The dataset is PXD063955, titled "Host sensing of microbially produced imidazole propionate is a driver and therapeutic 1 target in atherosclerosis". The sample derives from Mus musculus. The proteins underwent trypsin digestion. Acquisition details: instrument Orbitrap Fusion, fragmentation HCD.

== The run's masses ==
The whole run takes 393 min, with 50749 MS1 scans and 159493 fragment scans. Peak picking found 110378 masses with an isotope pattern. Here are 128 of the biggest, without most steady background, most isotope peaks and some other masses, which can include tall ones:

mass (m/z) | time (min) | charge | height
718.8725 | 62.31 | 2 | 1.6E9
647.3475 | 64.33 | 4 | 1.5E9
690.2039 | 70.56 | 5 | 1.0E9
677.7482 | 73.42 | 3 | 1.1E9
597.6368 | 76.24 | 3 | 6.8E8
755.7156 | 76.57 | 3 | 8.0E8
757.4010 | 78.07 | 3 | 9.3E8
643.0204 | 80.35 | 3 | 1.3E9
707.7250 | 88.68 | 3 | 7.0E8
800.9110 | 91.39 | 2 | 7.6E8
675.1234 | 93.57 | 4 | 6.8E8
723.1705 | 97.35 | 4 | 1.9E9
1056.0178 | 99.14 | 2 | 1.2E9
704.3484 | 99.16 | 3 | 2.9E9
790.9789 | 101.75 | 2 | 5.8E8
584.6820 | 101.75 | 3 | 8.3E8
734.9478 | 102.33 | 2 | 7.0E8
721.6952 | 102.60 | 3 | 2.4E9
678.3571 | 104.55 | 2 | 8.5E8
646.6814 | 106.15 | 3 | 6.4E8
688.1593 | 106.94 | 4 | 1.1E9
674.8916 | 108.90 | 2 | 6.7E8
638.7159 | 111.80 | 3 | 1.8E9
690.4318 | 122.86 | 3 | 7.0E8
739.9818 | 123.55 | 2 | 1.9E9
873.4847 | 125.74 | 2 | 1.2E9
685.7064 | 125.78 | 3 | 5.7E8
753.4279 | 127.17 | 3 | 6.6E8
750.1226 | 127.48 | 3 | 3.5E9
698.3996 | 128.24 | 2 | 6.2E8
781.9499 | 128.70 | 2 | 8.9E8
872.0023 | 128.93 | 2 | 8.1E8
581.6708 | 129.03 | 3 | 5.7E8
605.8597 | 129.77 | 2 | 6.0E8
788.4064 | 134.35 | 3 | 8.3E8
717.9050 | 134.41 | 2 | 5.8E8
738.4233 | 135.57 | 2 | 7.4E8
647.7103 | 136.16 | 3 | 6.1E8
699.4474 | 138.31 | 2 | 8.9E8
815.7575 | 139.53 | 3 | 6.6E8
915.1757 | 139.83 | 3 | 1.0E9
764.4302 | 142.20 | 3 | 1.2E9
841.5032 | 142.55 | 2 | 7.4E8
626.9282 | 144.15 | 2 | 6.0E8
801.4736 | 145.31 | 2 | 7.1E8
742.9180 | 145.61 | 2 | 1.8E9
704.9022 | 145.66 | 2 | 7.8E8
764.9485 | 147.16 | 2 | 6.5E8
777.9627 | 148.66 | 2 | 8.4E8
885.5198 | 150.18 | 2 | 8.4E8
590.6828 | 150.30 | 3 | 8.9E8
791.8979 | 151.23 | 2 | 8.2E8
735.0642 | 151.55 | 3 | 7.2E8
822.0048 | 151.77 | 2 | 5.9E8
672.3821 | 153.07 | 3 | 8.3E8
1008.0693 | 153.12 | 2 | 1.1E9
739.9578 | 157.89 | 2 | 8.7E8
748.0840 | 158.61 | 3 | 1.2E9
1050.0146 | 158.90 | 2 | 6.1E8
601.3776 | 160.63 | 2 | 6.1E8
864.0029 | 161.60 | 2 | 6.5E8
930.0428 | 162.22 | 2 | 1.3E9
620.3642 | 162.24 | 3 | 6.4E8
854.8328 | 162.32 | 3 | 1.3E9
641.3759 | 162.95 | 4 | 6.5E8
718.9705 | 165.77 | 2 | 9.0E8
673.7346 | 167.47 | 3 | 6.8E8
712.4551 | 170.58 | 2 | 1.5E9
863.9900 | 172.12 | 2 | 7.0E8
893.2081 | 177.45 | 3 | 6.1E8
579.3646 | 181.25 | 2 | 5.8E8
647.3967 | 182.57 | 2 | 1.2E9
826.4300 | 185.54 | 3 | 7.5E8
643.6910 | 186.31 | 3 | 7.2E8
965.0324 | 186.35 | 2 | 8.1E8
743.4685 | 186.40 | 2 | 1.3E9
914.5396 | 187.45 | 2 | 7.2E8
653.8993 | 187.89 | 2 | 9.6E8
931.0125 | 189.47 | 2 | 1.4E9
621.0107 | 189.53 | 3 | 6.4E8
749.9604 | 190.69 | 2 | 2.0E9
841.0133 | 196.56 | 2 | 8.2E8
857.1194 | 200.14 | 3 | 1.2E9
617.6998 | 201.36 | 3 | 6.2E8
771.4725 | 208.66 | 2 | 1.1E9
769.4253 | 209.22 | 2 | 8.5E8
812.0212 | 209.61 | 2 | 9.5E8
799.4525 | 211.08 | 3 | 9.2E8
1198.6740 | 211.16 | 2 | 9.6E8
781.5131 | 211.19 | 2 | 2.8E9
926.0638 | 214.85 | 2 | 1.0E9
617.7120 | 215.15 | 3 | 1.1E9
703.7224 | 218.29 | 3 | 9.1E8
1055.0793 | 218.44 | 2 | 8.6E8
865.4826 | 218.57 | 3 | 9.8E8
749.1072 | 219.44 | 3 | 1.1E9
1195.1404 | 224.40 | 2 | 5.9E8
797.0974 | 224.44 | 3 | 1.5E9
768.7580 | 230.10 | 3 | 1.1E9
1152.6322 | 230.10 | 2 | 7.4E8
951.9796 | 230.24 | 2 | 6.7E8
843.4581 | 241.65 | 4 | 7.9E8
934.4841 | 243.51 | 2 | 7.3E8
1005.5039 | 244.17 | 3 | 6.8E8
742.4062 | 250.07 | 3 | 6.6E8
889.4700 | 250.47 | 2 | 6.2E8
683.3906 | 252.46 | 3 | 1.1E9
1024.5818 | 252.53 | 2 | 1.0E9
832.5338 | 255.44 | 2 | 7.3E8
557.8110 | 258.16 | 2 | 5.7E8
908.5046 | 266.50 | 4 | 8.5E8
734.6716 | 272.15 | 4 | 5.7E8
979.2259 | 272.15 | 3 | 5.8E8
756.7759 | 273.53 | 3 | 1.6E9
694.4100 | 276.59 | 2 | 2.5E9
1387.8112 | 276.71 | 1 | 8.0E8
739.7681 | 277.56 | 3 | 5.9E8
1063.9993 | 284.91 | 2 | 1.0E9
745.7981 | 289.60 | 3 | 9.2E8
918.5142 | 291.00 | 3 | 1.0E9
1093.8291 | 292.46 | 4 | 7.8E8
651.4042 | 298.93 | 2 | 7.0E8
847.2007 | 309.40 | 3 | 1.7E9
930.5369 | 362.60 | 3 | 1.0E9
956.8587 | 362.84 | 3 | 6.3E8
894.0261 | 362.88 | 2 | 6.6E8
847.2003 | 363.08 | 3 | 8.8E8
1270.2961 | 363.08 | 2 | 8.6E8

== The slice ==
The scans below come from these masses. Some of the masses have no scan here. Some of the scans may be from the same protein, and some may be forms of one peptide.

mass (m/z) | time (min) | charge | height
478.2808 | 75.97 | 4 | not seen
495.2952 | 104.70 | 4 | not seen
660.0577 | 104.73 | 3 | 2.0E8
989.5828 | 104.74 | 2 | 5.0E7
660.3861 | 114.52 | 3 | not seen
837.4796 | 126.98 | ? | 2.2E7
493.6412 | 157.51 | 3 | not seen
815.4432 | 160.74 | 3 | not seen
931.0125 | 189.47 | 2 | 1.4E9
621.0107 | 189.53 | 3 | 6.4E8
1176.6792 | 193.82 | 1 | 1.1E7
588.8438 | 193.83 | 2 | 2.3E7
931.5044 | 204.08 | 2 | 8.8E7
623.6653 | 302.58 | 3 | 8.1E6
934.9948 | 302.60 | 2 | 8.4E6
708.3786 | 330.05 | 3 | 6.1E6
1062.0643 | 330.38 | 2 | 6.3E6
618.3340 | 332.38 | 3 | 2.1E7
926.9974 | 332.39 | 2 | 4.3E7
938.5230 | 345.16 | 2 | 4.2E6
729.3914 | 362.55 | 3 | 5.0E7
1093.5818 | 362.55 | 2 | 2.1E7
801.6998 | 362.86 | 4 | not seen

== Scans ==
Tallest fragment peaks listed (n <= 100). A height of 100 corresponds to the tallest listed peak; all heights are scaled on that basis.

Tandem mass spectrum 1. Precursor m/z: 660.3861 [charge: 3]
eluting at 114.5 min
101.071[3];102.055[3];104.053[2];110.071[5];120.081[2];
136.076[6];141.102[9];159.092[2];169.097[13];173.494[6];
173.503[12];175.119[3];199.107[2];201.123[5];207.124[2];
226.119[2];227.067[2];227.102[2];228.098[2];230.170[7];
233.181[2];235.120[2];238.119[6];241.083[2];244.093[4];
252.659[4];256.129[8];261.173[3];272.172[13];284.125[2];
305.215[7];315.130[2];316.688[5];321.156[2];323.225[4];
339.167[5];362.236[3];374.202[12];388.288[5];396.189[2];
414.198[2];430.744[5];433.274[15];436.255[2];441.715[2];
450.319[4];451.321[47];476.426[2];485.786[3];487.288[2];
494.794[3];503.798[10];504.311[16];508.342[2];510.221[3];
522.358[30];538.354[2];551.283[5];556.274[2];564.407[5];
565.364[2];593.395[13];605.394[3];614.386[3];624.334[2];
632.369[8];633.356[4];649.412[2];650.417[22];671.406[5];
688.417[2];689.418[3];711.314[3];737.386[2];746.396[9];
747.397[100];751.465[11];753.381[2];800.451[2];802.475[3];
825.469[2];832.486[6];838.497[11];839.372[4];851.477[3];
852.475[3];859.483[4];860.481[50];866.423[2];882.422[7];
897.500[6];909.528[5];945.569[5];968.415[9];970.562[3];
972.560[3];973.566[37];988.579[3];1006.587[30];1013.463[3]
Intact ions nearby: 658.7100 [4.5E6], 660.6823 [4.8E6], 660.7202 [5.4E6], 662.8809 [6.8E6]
Top hit: (+304.21)-GAAQN(+0.98)IIPASTGAAK(+304.21)
Reliability: 98%
Lower-ranked matches: none
From: Glyceraldehyde-3-phosphate dehydrogenase (Gapdh, P16858)
Marked peaks:
ion	m/z
immonium Q	101.071
internal-PA-CO	141.102
internal-PA	169.097
internal-PAS-H2O	238.119
internal-QN(+0.98)	244.093
internal-PAS	256.129
whole tag	305.215
internal-AQN(+0.98)	315.130
b1+	362.236
internal-PASTG	414.198
b2+	433.274
y1+	451.321
y8-H2O++	494.794
y8++	503.798
b3+	504.311
y2+	522.358
y3+	593.395
b4+	632.369
y4+	650.417
b5+	747.397
y5+	751.465
y14-H2O++	800.451
a6+	832.486
y6+	838.497
b6+	860.481
y7+	909.528
a7+	945.569
b7+	973.566
y8-H2O+	988.579
y8+	1006.587

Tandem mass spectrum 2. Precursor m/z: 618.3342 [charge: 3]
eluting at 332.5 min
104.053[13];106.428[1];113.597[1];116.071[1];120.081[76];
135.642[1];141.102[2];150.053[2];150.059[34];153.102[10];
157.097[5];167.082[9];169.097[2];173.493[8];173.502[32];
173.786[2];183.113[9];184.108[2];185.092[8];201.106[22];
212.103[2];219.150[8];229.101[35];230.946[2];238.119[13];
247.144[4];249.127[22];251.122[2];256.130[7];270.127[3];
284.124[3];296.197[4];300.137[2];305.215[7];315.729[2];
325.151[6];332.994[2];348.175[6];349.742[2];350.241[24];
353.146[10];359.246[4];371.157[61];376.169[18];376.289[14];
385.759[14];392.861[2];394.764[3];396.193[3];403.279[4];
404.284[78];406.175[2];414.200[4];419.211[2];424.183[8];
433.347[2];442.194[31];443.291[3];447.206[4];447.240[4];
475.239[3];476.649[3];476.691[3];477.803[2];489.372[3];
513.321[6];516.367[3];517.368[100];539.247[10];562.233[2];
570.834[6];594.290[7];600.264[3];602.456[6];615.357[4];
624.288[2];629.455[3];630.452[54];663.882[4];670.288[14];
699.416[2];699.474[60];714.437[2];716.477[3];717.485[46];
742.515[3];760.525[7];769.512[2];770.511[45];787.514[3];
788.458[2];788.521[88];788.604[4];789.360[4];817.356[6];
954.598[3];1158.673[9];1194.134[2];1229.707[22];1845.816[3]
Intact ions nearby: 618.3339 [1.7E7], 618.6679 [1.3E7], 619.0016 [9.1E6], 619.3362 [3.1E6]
Top hit: (+304.21)-VIISAPSADAPMFVM
Reliability: 99%
Lower-ranked matches: none
From: Glyceraldehyde-3-phosphate dehydrogenase (Gapdh, P16858)
Marked peaks:
ion	m/z
immonium M	104.053
immonium F	120.081
internal-AP-CO	141.102
y1+	150.059
internal-PS-CO	157.097
internal-PS-H2O	167.082
internal-AP	169.097
internal-PS	185.092
internal-PM-CO	201.106
internal-FV-CO	219.150
internal-PM	229.101
internal-SAP-H2O	238.119
internal-FV	247.144
y2+	249.127
internal-SAP	256.130
internal-DAP	284.124
internal-APM	300.137
whole tag	305.215
internal-PSAD	371.157
internal-PMF	376.169
a1+	376.289
y3+	396.193
b1+	404.284
internal-PSADA	442.194
internal-APMF	447.206
internal-PMFV	475.239
a2+	489.372
b2+	517.368
internal-PSADAP	539.247
a3+	602.456
y5+	624.288
b3+	630.452
b4-H2O+	699.474
b4+	717.485
a5+	760.525
b5-H2O+	770.511
b5+	788.521
b7-H2O+	954.598
b9+	1158.673
b10+	1229.707

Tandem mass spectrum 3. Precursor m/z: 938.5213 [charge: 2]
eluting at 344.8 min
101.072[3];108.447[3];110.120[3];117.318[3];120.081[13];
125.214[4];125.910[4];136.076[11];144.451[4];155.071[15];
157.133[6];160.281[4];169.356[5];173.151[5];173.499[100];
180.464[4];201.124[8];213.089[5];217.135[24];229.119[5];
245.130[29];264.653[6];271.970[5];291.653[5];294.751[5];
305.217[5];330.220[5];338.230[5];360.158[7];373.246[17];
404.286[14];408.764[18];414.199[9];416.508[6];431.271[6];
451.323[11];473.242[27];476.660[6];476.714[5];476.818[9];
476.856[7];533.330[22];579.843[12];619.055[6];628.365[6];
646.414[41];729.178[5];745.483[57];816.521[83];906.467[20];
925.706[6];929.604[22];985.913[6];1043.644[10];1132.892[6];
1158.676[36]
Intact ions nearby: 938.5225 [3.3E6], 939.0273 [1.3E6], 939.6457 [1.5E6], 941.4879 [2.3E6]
Top hit: (+304.21)-VEIVAINDPFIDLN
Reliability: 99%
Lower-ranked matches: none
From: Glyceraldehyde-3-phosphate dehydrogenase (Gapdh, P16858)
Marked peaks:
ion	m/z
immonium F	120.081
y2-NH3+	229.119
whole tag	305.217
internal-DPF	360.158
b1+	404.286
internal-AIND	414.199
internal-DPFI	473.242
b2+	533.330
b3+	646.414
b4+	745.483
b5+	816.521
b6+	929.604
b7+	1043.644
b8+	1158.676

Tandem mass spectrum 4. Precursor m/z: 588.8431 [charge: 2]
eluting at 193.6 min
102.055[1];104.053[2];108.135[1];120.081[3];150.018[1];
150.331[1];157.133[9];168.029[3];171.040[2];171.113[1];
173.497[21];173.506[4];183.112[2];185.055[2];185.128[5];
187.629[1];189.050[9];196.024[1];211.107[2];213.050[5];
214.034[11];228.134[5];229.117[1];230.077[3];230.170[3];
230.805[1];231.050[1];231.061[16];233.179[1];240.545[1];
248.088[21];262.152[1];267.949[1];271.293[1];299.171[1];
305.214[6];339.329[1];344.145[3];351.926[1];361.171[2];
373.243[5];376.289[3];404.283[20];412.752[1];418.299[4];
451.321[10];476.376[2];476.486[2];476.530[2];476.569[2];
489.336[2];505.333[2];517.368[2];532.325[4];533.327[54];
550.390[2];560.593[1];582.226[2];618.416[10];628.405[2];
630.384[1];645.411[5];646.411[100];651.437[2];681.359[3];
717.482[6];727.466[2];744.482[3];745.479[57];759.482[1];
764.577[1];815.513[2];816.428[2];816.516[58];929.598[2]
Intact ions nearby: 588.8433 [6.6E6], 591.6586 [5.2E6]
Compared with scan 3, the neutral mass is about 699.36 Da lighter. Shared peaks include that scan's b1+, b2+, b3+, b4+, b5+ and b6+.
Top hit: (+304.21)-VEIVAIND
Reliability: 99%
Lower-ranked matches: none
From: Glyceraldehyde-3-phosphate dehydrogenase (Gapdh, P16858)
Marked peaks:
ion	m/z
immonium E	102.055
internal-AI-CO	157.133
internal-VA	171.113
internal-AI	185.128
internal-IN	228.134
y2-H2O+	230.077
y2-NH3+	231.061
y2+	248.088
internal-AIN	299.171
whole tag	305.214
y3-NH3+	344.145
y3+	361.171
a1+	376.289
b1+	404.283
a2+	505.333
b2+	533.327
a3+	618.416
b3-H2O+	628.405
b3+	646.411
a4+	717.482
b4-H2O+	727.466
b4+	745.479
b5+	816.516
b6+	929.598

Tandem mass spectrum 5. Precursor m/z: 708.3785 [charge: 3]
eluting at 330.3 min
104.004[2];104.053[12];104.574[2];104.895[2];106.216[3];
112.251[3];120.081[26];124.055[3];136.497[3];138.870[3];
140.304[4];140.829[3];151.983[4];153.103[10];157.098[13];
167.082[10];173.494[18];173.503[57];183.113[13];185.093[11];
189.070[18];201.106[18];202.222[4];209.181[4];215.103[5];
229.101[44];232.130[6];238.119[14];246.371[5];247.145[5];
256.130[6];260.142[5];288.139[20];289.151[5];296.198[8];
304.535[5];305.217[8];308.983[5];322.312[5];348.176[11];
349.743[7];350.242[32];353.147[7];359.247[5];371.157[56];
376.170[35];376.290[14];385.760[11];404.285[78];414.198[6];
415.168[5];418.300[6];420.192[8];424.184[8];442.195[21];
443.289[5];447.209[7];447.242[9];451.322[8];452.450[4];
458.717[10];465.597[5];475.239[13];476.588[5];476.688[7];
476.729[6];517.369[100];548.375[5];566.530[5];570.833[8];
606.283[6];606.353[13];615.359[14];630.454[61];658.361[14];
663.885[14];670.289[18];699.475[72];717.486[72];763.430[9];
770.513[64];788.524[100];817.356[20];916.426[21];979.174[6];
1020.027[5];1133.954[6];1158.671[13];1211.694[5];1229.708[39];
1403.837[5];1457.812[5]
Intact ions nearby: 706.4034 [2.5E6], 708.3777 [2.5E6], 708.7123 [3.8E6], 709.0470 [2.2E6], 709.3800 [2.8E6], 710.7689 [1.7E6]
Relative to scan 2, this peptide measures about 270.13 Da heavier. Recurring here: that scan's b1+, b2+, b3+, b4+, b5+, b9+ and b10+. Moved by the same mass: that scan's y1+ to 420.192 (y4+ here).
Top hit: (+304.21)-VIISAPSADAPMFVMGVN
Reliability: 99%
Lower-ranked matches: none
From: Glyceraldehyde-3-phosphate dehydrogenase (Gapdh, P16858)
Marked peaks:
ion	m/z
immonium M	104.053
immonium F	120.081
internal-GV	157.098
internal-PS-H2O	167.082
internal-PS	185.093
internal-MG	189.070
internal-PM-CO	201.106
y2-NH3+	215.103
internal-PM	229.101
y2+	232.130
internal-SAP-H2O	238.119
internal-FV	247.145
internal-SAP	256.130
internal-VMG	288.139
y3+	289.151
whole tag	305.217
internal-PSAD	371.157
internal-PMF	376.170
a1+	376.290
b1+	404.285
internal-DAPM	415.168
y4+	420.192
internal-PSADA	442.195
internal-APMF	447.209
internal-PMFV	475.239
b2+	517.369
internal-PMFVM	606.283
b3+	630.454
b4-H2O+	699.475
b4+	717.486
b5-H2O+	770.513
b5+	788.524
b9+	1158.671
b10-H2O+	1211.694
b10+	1229.708
b12+	1457.812

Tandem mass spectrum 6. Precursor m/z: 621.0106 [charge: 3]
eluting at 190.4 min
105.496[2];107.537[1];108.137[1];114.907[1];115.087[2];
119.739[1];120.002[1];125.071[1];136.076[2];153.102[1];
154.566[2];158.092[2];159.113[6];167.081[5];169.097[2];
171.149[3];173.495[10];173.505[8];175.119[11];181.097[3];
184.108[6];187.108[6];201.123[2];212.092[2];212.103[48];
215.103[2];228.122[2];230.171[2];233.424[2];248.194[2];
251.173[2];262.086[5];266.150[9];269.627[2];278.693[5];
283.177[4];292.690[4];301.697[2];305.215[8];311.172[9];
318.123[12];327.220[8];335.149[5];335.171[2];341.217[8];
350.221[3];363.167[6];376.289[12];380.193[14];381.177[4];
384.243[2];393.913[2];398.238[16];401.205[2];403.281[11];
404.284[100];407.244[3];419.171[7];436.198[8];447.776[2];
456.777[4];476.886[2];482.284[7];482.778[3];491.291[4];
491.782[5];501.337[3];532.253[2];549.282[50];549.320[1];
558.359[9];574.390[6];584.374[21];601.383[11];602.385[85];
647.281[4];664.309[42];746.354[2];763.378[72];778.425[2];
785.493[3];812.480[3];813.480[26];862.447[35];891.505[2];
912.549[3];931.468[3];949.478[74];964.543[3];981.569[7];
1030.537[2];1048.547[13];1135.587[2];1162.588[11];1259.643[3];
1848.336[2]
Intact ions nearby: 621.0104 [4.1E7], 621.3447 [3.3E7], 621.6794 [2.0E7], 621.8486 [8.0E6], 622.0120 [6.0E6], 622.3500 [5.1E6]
Top hit: (+304.21)-VPTPNVSVVDLTC(+57.02)R
Reliability: 99%
Lower-ranked matches: none
From: Glyceraldehyde-3-phosphate dehydrogenase (Gapdh, P16858) (or a close relative)
Marked peaks:
ion	m/z
y1-NH3+	158.092
internal-VS-CO	159.113
internal-VS-H2O	169.097
y1+	175.119
internal-PN-CO	184.108
internal-VS	187.108
internal-PN	212.103
internal-VD	215.103
internal-TC(+57.02)	262.086
whole tag	305.215
internal-PNV	311.172
y2-NH3+	318.123
y2+	335.149
a1+	376.289
internal-SVVD	401.205
b1+	404.284
y3-NH3+	419.171
y3+	436.198
b2+	501.337
y4-NH3+	532.253
y4+	549.282
a3+	574.390
b3-H2O+	584.374
b3+	602.385
y5-NH3+	647.281
y5+	664.309
y6-NH3+	746.354
y6+	763.378
b5+	813.480
y7+	862.447
b6+	912.549
y8-H2O+	931.468
y8+	949.478
b7-H2O+	981.569
y9-H2O+	1030.537
y9+	1048.547
y10+	1162.588
y11+	1259.643

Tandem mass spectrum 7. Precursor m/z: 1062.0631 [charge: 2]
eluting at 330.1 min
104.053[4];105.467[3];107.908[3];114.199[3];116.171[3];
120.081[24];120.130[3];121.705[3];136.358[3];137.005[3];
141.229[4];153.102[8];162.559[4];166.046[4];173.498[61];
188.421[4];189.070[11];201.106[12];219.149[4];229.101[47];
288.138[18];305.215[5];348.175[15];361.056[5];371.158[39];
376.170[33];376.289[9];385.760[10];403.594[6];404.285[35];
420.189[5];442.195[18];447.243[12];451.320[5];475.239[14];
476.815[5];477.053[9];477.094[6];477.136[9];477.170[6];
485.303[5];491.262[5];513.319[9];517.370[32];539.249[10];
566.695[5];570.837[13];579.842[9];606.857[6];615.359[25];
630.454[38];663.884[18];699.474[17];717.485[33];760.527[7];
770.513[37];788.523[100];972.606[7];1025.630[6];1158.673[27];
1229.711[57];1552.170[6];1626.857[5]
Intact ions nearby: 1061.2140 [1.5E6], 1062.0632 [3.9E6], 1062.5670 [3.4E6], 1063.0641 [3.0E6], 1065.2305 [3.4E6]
The same neutral mass as scan 5, at another charge and at about the same time. The peaks in common include that scan's b1+, b2+, b3+, b4+, b5+, b9+, b10+ and y4+.
Top hit: (+304.21)-VIISAPSADAPMFVMGVN
Reliability: 99%
Lower-ranked matches: none
From: Glyceraldehyde-3-phosphate dehydrogenase (Gapdh, P16858)
Marked peaks:
ion	m/z
immonium M	104.053
immonium F	120.081
internal-MG	189.070
internal-PM-CO	201.106
internal-PM	229.101
internal-VMG	288.138
whole tag	305.215
internal-PSAD	371.158
internal-PMF	376.170
a1+	376.289
b1+	404.285
y4+	420.189
internal-PSADA	442.195
internal-PMFV	475.239
b2+	517.370
internal-PSADAP	539.249
b3+	630.454
b4-H2O+	699.474
b4+	717.485
a5+	760.527
b5-H2O+	770.513
b5+	788.523
b7+	972.606
b8-H2O+	1025.630
b9+	1158.673
b10+	1229.711

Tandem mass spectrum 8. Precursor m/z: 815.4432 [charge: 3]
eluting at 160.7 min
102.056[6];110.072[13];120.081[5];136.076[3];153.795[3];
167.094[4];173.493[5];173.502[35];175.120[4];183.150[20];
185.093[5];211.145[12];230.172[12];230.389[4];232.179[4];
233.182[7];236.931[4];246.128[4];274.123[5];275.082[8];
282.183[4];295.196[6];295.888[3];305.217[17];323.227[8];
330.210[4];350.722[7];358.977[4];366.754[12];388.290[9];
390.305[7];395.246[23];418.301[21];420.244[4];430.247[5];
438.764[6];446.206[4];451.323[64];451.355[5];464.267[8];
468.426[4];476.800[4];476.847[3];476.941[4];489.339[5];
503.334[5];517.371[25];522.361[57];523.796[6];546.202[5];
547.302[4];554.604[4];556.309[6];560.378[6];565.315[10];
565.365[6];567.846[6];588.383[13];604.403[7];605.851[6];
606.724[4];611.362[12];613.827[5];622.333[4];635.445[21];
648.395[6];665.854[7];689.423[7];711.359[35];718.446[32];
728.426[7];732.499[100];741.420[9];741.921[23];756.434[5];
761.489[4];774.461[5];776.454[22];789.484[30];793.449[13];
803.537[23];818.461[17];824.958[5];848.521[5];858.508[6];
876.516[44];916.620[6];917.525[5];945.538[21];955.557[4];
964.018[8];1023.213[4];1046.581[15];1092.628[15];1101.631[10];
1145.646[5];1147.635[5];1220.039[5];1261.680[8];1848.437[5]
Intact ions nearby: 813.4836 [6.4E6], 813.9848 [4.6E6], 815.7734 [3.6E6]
Top hit: (+304.21)-IVSNASC(+57.02)TTNC(+57.02)LSPLAK(+304.21)
Reliability: 99%
Lower-ranked matches: none
From: a variant or close relative of Glyceraldehyde-3-phosphate dehydrogenase (Gapdh, P16858)
Marked peaks:
ion	m/z
internal-PLA	282.183
whole tag	305.217
y4++	366.754
a1+	390.305
b1+	418.301
y1+	451.323
b2+	517.371
y2+	522.361
b3+	604.403
y3+	635.445
b4+	718.446
y4+	732.499
a5+	761.489
b5+	789.484
a6+	848.521
b6-H2O+	858.508
b6+	876.516

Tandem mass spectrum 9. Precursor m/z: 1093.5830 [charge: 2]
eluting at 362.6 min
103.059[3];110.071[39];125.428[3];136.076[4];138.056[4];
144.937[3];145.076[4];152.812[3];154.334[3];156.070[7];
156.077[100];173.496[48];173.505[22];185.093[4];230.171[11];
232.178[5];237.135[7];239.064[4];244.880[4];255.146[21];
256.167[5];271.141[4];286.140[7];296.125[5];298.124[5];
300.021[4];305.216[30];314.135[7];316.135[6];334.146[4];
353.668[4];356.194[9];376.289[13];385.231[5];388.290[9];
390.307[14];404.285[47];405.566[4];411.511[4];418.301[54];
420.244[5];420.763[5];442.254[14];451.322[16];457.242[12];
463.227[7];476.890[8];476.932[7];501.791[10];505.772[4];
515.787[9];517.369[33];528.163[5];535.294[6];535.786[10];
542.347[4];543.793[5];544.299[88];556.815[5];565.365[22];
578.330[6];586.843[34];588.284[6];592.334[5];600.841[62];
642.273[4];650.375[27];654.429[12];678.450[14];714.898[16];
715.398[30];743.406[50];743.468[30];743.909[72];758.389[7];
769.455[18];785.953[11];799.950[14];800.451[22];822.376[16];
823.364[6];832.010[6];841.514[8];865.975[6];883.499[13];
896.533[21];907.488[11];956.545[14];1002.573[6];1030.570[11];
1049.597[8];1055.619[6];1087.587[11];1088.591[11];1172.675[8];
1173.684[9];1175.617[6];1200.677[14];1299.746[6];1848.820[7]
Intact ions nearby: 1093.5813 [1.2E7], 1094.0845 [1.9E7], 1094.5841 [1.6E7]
Top hit: (+304.21)-VIHDNFGIVEGLMTTVH
Reliability: 99%
Lower-ranked matches: none
From: Glyceraldehyde-3-phosphate dehydrogenase (Gapdh, P16858)
Marked peaks:
ion	m/z
immonium H	110.071
y1+	156.077
y2-H2O+	237.135
y2+	255.146
internal-VEG	286.140
whole tag	305.216
internal-MTT-H2O	316.135
internal-MTT	334.146
y3+	356.194
a1+	376.289
b1+	404.285
y4+	457.242
b2+	517.369
y5+	588.284
b8-NH3++	592.334
b8++	600.841
b9++	650.375
b3+	654.429
b10++	714.898
b11++	743.406
b11++ 13C	743.909
y7+	758.389
b4+	769.455
b12++	799.950
b12++ 13C	800.451
b5+	883.499
b14-NH3++	907.488
a6+	1002.573
b6+	1030.570
b7+	1087.587
b7+ 13C	1088.591
a8+	1172.675
a8+ 13C	1173.684
b8+	1200.677
b9+	1299.746

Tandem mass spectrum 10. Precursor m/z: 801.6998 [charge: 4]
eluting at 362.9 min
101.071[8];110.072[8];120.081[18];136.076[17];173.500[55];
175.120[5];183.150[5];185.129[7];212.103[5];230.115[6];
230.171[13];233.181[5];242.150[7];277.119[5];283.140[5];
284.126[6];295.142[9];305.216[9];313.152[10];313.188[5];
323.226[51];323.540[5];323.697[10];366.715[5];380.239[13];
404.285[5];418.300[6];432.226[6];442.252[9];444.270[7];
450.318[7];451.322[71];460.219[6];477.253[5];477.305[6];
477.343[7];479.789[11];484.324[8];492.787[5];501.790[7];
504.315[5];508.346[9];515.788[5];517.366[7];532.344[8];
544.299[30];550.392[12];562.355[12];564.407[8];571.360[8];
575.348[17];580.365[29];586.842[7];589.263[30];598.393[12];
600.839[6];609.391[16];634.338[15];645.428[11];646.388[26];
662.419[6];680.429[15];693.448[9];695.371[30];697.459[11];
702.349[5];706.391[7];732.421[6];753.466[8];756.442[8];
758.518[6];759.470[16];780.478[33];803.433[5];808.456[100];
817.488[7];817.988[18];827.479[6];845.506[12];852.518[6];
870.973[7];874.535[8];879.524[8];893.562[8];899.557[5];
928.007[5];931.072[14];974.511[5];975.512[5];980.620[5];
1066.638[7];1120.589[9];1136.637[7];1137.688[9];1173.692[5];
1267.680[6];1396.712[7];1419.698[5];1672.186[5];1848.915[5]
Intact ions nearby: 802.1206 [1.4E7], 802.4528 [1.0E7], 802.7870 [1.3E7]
Relative to scan 9, this peptide measures about 1017.62 Da heavier. Recurring here: scan 9's b1+, b2+ and b8++. Moved by the same mass: scan 9's y1+ to 1173.692 (y8+ here).
Top hit: (+304.21)-VIHDNFGIVEGLMTTVHAITATQK(+304.21)
Reliability: 90%
Lower-ranked matches: none
From: Glyceraldehyde-3-phosphate dehydrogenase (Gapdh, P16858)
Marked peaks:
ion	m/z
immonium Q	101.071
immonium H	110.072
immonium F	120.081
whole tag	305.216
b1+	404.285
b5++	442.252
y1+	451.322
b6++	515.788
b2+	517.366
b7++	544.299
y2-NH3+	562.355
b8++	600.839
y3-H2O+	662.419
y3+	680.429
y5+	852.518
y8+	1173.692

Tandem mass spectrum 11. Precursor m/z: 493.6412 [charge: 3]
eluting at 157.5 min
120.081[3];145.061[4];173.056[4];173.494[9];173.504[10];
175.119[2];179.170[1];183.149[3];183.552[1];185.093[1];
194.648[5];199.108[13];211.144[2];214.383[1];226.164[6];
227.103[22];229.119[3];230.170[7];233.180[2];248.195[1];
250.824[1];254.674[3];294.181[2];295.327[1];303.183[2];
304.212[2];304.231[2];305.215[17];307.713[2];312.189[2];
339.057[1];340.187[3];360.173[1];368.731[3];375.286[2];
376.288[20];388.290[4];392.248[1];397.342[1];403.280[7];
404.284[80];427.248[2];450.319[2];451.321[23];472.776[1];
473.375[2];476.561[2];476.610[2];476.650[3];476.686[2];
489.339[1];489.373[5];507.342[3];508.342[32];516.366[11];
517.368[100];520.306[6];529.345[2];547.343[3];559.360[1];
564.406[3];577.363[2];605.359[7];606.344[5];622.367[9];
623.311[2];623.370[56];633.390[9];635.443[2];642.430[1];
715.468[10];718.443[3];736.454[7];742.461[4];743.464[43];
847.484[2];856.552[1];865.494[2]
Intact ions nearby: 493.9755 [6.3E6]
Top hit: (+304.21)-VIPELN(+0.98)GK(+304.21)
Reliability: 99%
Lower-ranked matches: none
From: Glyceraldehyde-3-phosphate dehydrogenase (Gapdh, P16858)
Marked peaks:
ion	m/z
internal-N(+0.98)G-CO	145.061
internal-N(+0.98)G	173.056
internal-IP-CO	183.149
internal-PE-CO	199.108
internal-IP	211.144
y1++	226.164
internal-PE	227.103
internal-LN(+0.98)	229.119
y2++	254.674
whole tag	305.215
y3++	312.189
internal-IPE	340.187
y4++	368.731
a1+	376.288
b1+	404.284
y1+	451.321
y6-H2O++	472.776
a2+	489.373
y2+	508.342
b2+	517.368
y3-H2O+	605.359
y3-NH3+	606.344
y3+	623.370
a4+	715.468
y4-H2O+	718.443
y4+	736.454
b4+	743.464
y5-H2O+	847.484
b5+	856.552
y5+	865.494

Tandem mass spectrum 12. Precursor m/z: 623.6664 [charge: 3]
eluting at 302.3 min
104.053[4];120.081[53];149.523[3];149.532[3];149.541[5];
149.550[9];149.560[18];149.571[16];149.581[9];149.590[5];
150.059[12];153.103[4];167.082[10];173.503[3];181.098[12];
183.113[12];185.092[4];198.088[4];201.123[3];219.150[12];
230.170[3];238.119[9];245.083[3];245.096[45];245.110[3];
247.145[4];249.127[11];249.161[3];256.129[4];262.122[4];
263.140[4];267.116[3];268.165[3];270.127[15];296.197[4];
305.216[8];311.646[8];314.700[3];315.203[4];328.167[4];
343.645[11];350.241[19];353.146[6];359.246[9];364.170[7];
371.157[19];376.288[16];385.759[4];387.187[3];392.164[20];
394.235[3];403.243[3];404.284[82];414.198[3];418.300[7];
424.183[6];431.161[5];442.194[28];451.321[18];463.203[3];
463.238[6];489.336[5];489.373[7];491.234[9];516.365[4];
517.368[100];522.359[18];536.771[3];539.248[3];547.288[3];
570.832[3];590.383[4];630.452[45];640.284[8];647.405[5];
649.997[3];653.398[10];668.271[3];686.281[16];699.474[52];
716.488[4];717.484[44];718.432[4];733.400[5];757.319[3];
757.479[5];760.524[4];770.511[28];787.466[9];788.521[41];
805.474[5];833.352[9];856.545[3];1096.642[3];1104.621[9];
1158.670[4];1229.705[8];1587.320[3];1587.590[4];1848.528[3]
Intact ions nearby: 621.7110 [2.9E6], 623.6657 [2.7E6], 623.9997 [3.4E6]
Against scan 2, this peptide measures about 16.00 Da heavier. Shared peaks include that scan's b2+, b3+, b4+, b5+, b9+, b10+, y1+ and y2+. Shifted by that mass: scan 2's y5+ to 640.284.
Top hit: (+304.21)-VIISAPSADAPM(+15.99)FVM
Reliability: 90%
Lower-ranked matches: (+304.21)-VIISAPSADAP(+15.99)MFVM, 5%
From: Glyceraldehyde-3-phosphate dehydrogenase (Gapdh, P16858)
Marked peaks for the first candidate:
ion	m/z
immonium M	104.053
immonium F	120.081
y1+	150.059
internal-PS-H2O	167.082
internal-IS-H2O	183.113
internal-PS	185.092
internal-IS	201.123
internal-FV-CO	219.150
internal-SAP-H2O	238.119
internal-PM(+15.99)	245.096
internal-FV	247.145
y2+	249.127
internal-SAP	256.129
whole tag	305.216
internal-PSAD	371.157
a1+	376.288
internal-PM(+15.99)F	392.164
b1+	404.284
internal-DAPM(+15.99)	431.161
internal-PSADA	442.194
internal-APM(+15.99)F	463.203
a2+	489.373
internal-PM(+15.99)FV	491.234
b2+	517.368
internal-PSADAP	539.248
b3+	630.452
y5+	640.284
b4-H2O+	699.474
b4+	717.484
a5+	760.524
b5-H2O+	770.511
b5+	788.521
b9+	1158.670
b10+	1229.705

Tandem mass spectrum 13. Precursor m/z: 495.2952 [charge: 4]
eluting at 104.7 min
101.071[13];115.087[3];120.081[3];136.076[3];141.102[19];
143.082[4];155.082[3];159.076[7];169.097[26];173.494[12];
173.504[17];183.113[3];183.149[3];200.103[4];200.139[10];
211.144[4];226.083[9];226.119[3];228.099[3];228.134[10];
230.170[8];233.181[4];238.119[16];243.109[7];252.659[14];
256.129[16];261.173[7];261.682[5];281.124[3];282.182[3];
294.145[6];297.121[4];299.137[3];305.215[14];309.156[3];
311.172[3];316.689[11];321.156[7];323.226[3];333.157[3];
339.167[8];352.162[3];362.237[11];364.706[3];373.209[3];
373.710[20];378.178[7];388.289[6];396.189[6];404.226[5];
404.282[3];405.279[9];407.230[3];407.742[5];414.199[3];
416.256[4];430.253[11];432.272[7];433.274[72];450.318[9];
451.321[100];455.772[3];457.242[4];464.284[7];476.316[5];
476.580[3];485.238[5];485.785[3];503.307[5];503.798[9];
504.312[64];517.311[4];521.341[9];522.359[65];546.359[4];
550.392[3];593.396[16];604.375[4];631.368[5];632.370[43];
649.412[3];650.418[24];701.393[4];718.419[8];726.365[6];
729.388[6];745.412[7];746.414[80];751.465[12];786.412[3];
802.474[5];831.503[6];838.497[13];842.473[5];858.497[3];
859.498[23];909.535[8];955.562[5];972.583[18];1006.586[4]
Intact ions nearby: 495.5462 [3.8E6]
Compared with scan 1, this peptide measures about 0.98 Da lighter. Shared peaks include scan 1's y2+, y3+, y4+, y5+, y6+, y7+, y8+ and y8++. Shifted by that mass: scan 1's b5+ to 746.414, b6+ to 859.498, b7+ to 972.583.
Top hit: (+304.21)-GAAQNIIPASTGAAK(+304.21)
Reliability: 99%
Lower-ranked matches: none
From: Glyceraldehyde-3-phosphate dehydrogenase (Gapdh, P16858)
Marked peaks:
ion	m/z
immonium Q	101.071
internal-AA-CO	115.087
internal-PA-CO	141.102
internal-AA	143.082
internal-AS	159.076
internal-PA	169.097
internal-IP-CO	183.149
internal-AQ	200.103
internal-NI-CO	200.139
internal-IP	211.144
internal-NI	228.134
internal-PAS-H2O	238.119
internal-QN	243.109
internal-PAS	256.129
y2++	261.682
internal-IPA	282.182
whole tag	305.215
b1+	362.237
a2+	405.279
internal-PASTG	414.199
b2+	433.274
y1+	451.321
a3+	476.316
internal-PASTGA	485.238
y8++	503.798
b3+	504.312
y2+	522.359
y3+	593.396
a4+	604.375
b4+	632.370
y4+	650.418
a5+	718.419
b5-NH3+	729.388
b5+	746.414
y5+	751.465
a6+	831.503
y6+	838.497
b6-NH3+	842.473
b6+	859.498
y7+	909.535
b7-NH3+	955.562
b7+	972.583
y8+	1006.586

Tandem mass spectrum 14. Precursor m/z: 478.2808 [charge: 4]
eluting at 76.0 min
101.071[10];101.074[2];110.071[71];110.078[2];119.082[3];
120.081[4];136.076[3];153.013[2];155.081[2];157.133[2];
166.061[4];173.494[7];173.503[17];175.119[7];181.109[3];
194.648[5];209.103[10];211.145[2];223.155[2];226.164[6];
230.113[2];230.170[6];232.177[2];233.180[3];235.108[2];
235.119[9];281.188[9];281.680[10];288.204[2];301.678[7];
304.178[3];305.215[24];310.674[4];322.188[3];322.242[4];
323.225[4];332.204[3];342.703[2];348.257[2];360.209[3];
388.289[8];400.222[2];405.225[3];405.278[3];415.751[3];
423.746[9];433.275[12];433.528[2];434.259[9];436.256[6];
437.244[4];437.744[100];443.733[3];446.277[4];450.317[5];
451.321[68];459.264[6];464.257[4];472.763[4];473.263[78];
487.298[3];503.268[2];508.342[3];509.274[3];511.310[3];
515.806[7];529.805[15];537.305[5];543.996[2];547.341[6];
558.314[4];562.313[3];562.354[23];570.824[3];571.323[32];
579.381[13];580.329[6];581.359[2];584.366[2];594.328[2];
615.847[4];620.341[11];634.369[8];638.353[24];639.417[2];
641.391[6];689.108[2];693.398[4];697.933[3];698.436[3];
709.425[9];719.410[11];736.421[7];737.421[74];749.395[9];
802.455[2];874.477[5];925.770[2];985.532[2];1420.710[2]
Top hit: (+304.21)-MTTVHAITATQK(+304.21)
Reliability: 99%
Lower-ranked matches: none
From: Glyceraldehyde-3-phosphate dehydrogenase (Gapdh, P16858)
Marked peaks:
ion	m/z
immonium Q	101.071
immonium H	110.071
internal-HA-CO	181.109
internal-HA	209.103
y1++	226.164
internal-TQ	230.113
y2-NH3++	281.680
whole tag	305.215
internal-HAI	322.188
y3-NH3++	332.204
b1+	436.256
b5++	437.744
y1+	451.321
b6-H2O++	464.257
b6++	473.263
b7++	529.805
b2+	537.305
y2-NH3+	562.354
b8-H2O++	571.323
y2+	579.381
b8++	580.329
b9++	615.847
b3-H2O+	620.341
b3+	638.353
a4+	709.425
b4-H2O+	719.410
b4+	737.421
b5+	874.477

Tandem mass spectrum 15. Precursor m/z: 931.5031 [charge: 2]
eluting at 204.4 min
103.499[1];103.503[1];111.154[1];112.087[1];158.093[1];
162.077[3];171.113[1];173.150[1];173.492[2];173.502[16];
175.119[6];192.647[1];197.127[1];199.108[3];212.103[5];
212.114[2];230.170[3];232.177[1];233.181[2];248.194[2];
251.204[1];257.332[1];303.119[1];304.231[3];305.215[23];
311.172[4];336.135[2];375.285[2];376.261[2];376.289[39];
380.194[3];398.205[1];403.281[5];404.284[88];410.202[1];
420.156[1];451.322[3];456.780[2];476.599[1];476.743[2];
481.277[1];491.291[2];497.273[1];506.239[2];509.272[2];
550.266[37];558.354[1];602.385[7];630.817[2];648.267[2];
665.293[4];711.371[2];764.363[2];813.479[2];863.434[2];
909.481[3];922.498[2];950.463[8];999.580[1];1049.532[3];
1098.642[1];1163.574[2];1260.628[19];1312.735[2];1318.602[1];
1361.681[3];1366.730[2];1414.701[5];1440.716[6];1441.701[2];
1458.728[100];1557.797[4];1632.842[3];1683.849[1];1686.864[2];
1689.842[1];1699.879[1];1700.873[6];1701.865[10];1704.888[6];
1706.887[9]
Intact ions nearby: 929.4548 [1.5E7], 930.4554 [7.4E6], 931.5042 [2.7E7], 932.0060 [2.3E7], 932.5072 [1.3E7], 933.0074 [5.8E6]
Top hit: unassigned

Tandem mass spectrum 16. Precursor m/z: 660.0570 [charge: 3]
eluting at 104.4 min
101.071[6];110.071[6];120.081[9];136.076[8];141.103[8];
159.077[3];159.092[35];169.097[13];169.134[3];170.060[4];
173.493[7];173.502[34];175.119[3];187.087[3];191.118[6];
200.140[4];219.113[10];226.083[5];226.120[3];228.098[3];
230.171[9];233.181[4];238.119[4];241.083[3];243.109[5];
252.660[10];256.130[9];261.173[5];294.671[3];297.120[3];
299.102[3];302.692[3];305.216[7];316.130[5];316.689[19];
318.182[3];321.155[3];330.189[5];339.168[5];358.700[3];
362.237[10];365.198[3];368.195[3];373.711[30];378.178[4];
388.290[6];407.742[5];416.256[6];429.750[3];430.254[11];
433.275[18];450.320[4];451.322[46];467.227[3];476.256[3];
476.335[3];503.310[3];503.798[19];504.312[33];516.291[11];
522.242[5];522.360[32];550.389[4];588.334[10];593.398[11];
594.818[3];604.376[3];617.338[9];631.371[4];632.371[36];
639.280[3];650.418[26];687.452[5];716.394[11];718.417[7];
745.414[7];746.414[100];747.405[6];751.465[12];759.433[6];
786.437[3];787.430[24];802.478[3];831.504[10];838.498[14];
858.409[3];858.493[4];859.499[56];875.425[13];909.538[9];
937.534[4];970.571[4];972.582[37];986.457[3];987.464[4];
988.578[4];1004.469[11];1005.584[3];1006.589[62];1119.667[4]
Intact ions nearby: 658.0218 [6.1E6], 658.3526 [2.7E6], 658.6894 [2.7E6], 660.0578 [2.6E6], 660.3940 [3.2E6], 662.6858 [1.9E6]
The same neutral mass as scan 13, at another charge and at about the same time. Shared peaks include scan 13's y2+, y3+, y4+, y5+, y6+, y7+, y8+ and y8++.
Top hit: (+304.21)-GAAQNIIPASTGAAK(+304.21)
Reliability: 99%
Lower-ranked matches: none
From: Glyceraldehyde-3-phosphate dehydrogenase (Gapdh, P16858)
Marked peaks:
ion	m/z
immonium Q	101.071
internal-PA-CO	141.103
internal-AS	159.077
internal-PA	169.097
internal-PAS-H2O	238.119
internal-QN	243.109
internal-PAS	256.130
whole tag	305.216
b1+	362.237
b2+	433.275
y1+	451.322
y8++	503.798
b3+	504.312
y2+	522.360
y3+	593.398
a4+	604.376
b4+	632.371
y4+	650.418
a5+	718.417
b5+	746.414
y5+	751.465
a6+	831.504
y6+	838.498
b6+	859.499
y7+	909.538
b7+	972.582
y8-H2O+	988.578
y8+	1006.589
y9+	1119.667

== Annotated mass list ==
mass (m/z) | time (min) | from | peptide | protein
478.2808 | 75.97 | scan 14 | (+304.21)-MTTVHAITATQK(+304.21) | Gapdh
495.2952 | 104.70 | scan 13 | (+304.21)-GAAQNIIPASTGAAK(+304.21) | Gapdh
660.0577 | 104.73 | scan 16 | (+304.21)-GAAQNIIPASTGAAK(+304.21) | Gapdh
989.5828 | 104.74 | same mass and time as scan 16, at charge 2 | (+304.21)-GAAQNIIPASTGAAK(+304.21) | Gapdh
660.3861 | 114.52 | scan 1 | (+304.21)-GAAQN(+0.98)IIPASTGAAK(+304.21) | Gapdh
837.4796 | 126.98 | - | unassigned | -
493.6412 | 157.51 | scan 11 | (+304.21)-VIPELN(+0.98)GK(+304.21) | Gapdh
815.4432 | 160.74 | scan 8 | (+304.21)-IVSNASC(+57.02)TTNC(+57.02)LSPLAK(+304.21) | a variant or close relative of Gapdh
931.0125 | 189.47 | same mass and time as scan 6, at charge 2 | (+304.21)-VPTPNVSVVDLTC(+57.02)R | Gapdh (or a close relative)
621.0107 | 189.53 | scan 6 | (+304.21)-VPTPNVSVVDLTC(+57.02)R | Gapdh (or a close relative)
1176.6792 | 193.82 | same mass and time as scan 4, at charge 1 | (+304.21)-VEIVAIND | Gapdh
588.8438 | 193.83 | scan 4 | (+304.21)-VEIVAIND | Gapdh
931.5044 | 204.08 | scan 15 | unassigned | -
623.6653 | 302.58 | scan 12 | (+304.21)-VIISAPSADAPM(+15.99)FVM (site uncertain) | Gapdh
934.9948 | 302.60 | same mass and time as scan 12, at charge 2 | (+304.21)-VIISAPSADAPM(+15.99)FVM (site uncertain) | Gapdh
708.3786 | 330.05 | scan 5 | (+304.21)-VIISAPSADAPMFVMGVN | Gapdh
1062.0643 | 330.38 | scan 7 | (+304.21)-VIISAPSADAPMFVMGVN | Gapdh
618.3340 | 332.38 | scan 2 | (+304.21)-VIISAPSADAPMFVM | Gapdh
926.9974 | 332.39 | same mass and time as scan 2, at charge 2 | (+304.21)-VIISAPSADAPMFVM | Gapdh
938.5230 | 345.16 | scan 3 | (+304.21)-VEIVAINDPFIDLN | Gapdh
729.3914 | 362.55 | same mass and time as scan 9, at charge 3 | (+304.21)-VIHDNFGIVEGLMTTVH | Gapdh
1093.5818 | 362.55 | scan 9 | (+304.21)-VIHDNFGIVEGLMTTVH | Gapdh
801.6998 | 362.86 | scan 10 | (+304.21)-VIHDNFGIVEGLMTTVHAITATQK(+304.21) | Gapdh

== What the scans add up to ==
- Scans 1, 2, 3, 4, 5, 6, 7, 8, 9, 10, 11, 12, 13, 14 and 16: 11 peptides of Glyceraldehyde-3-phosphate dehydrogenase (Gapdh, P16858) or of its close relatives.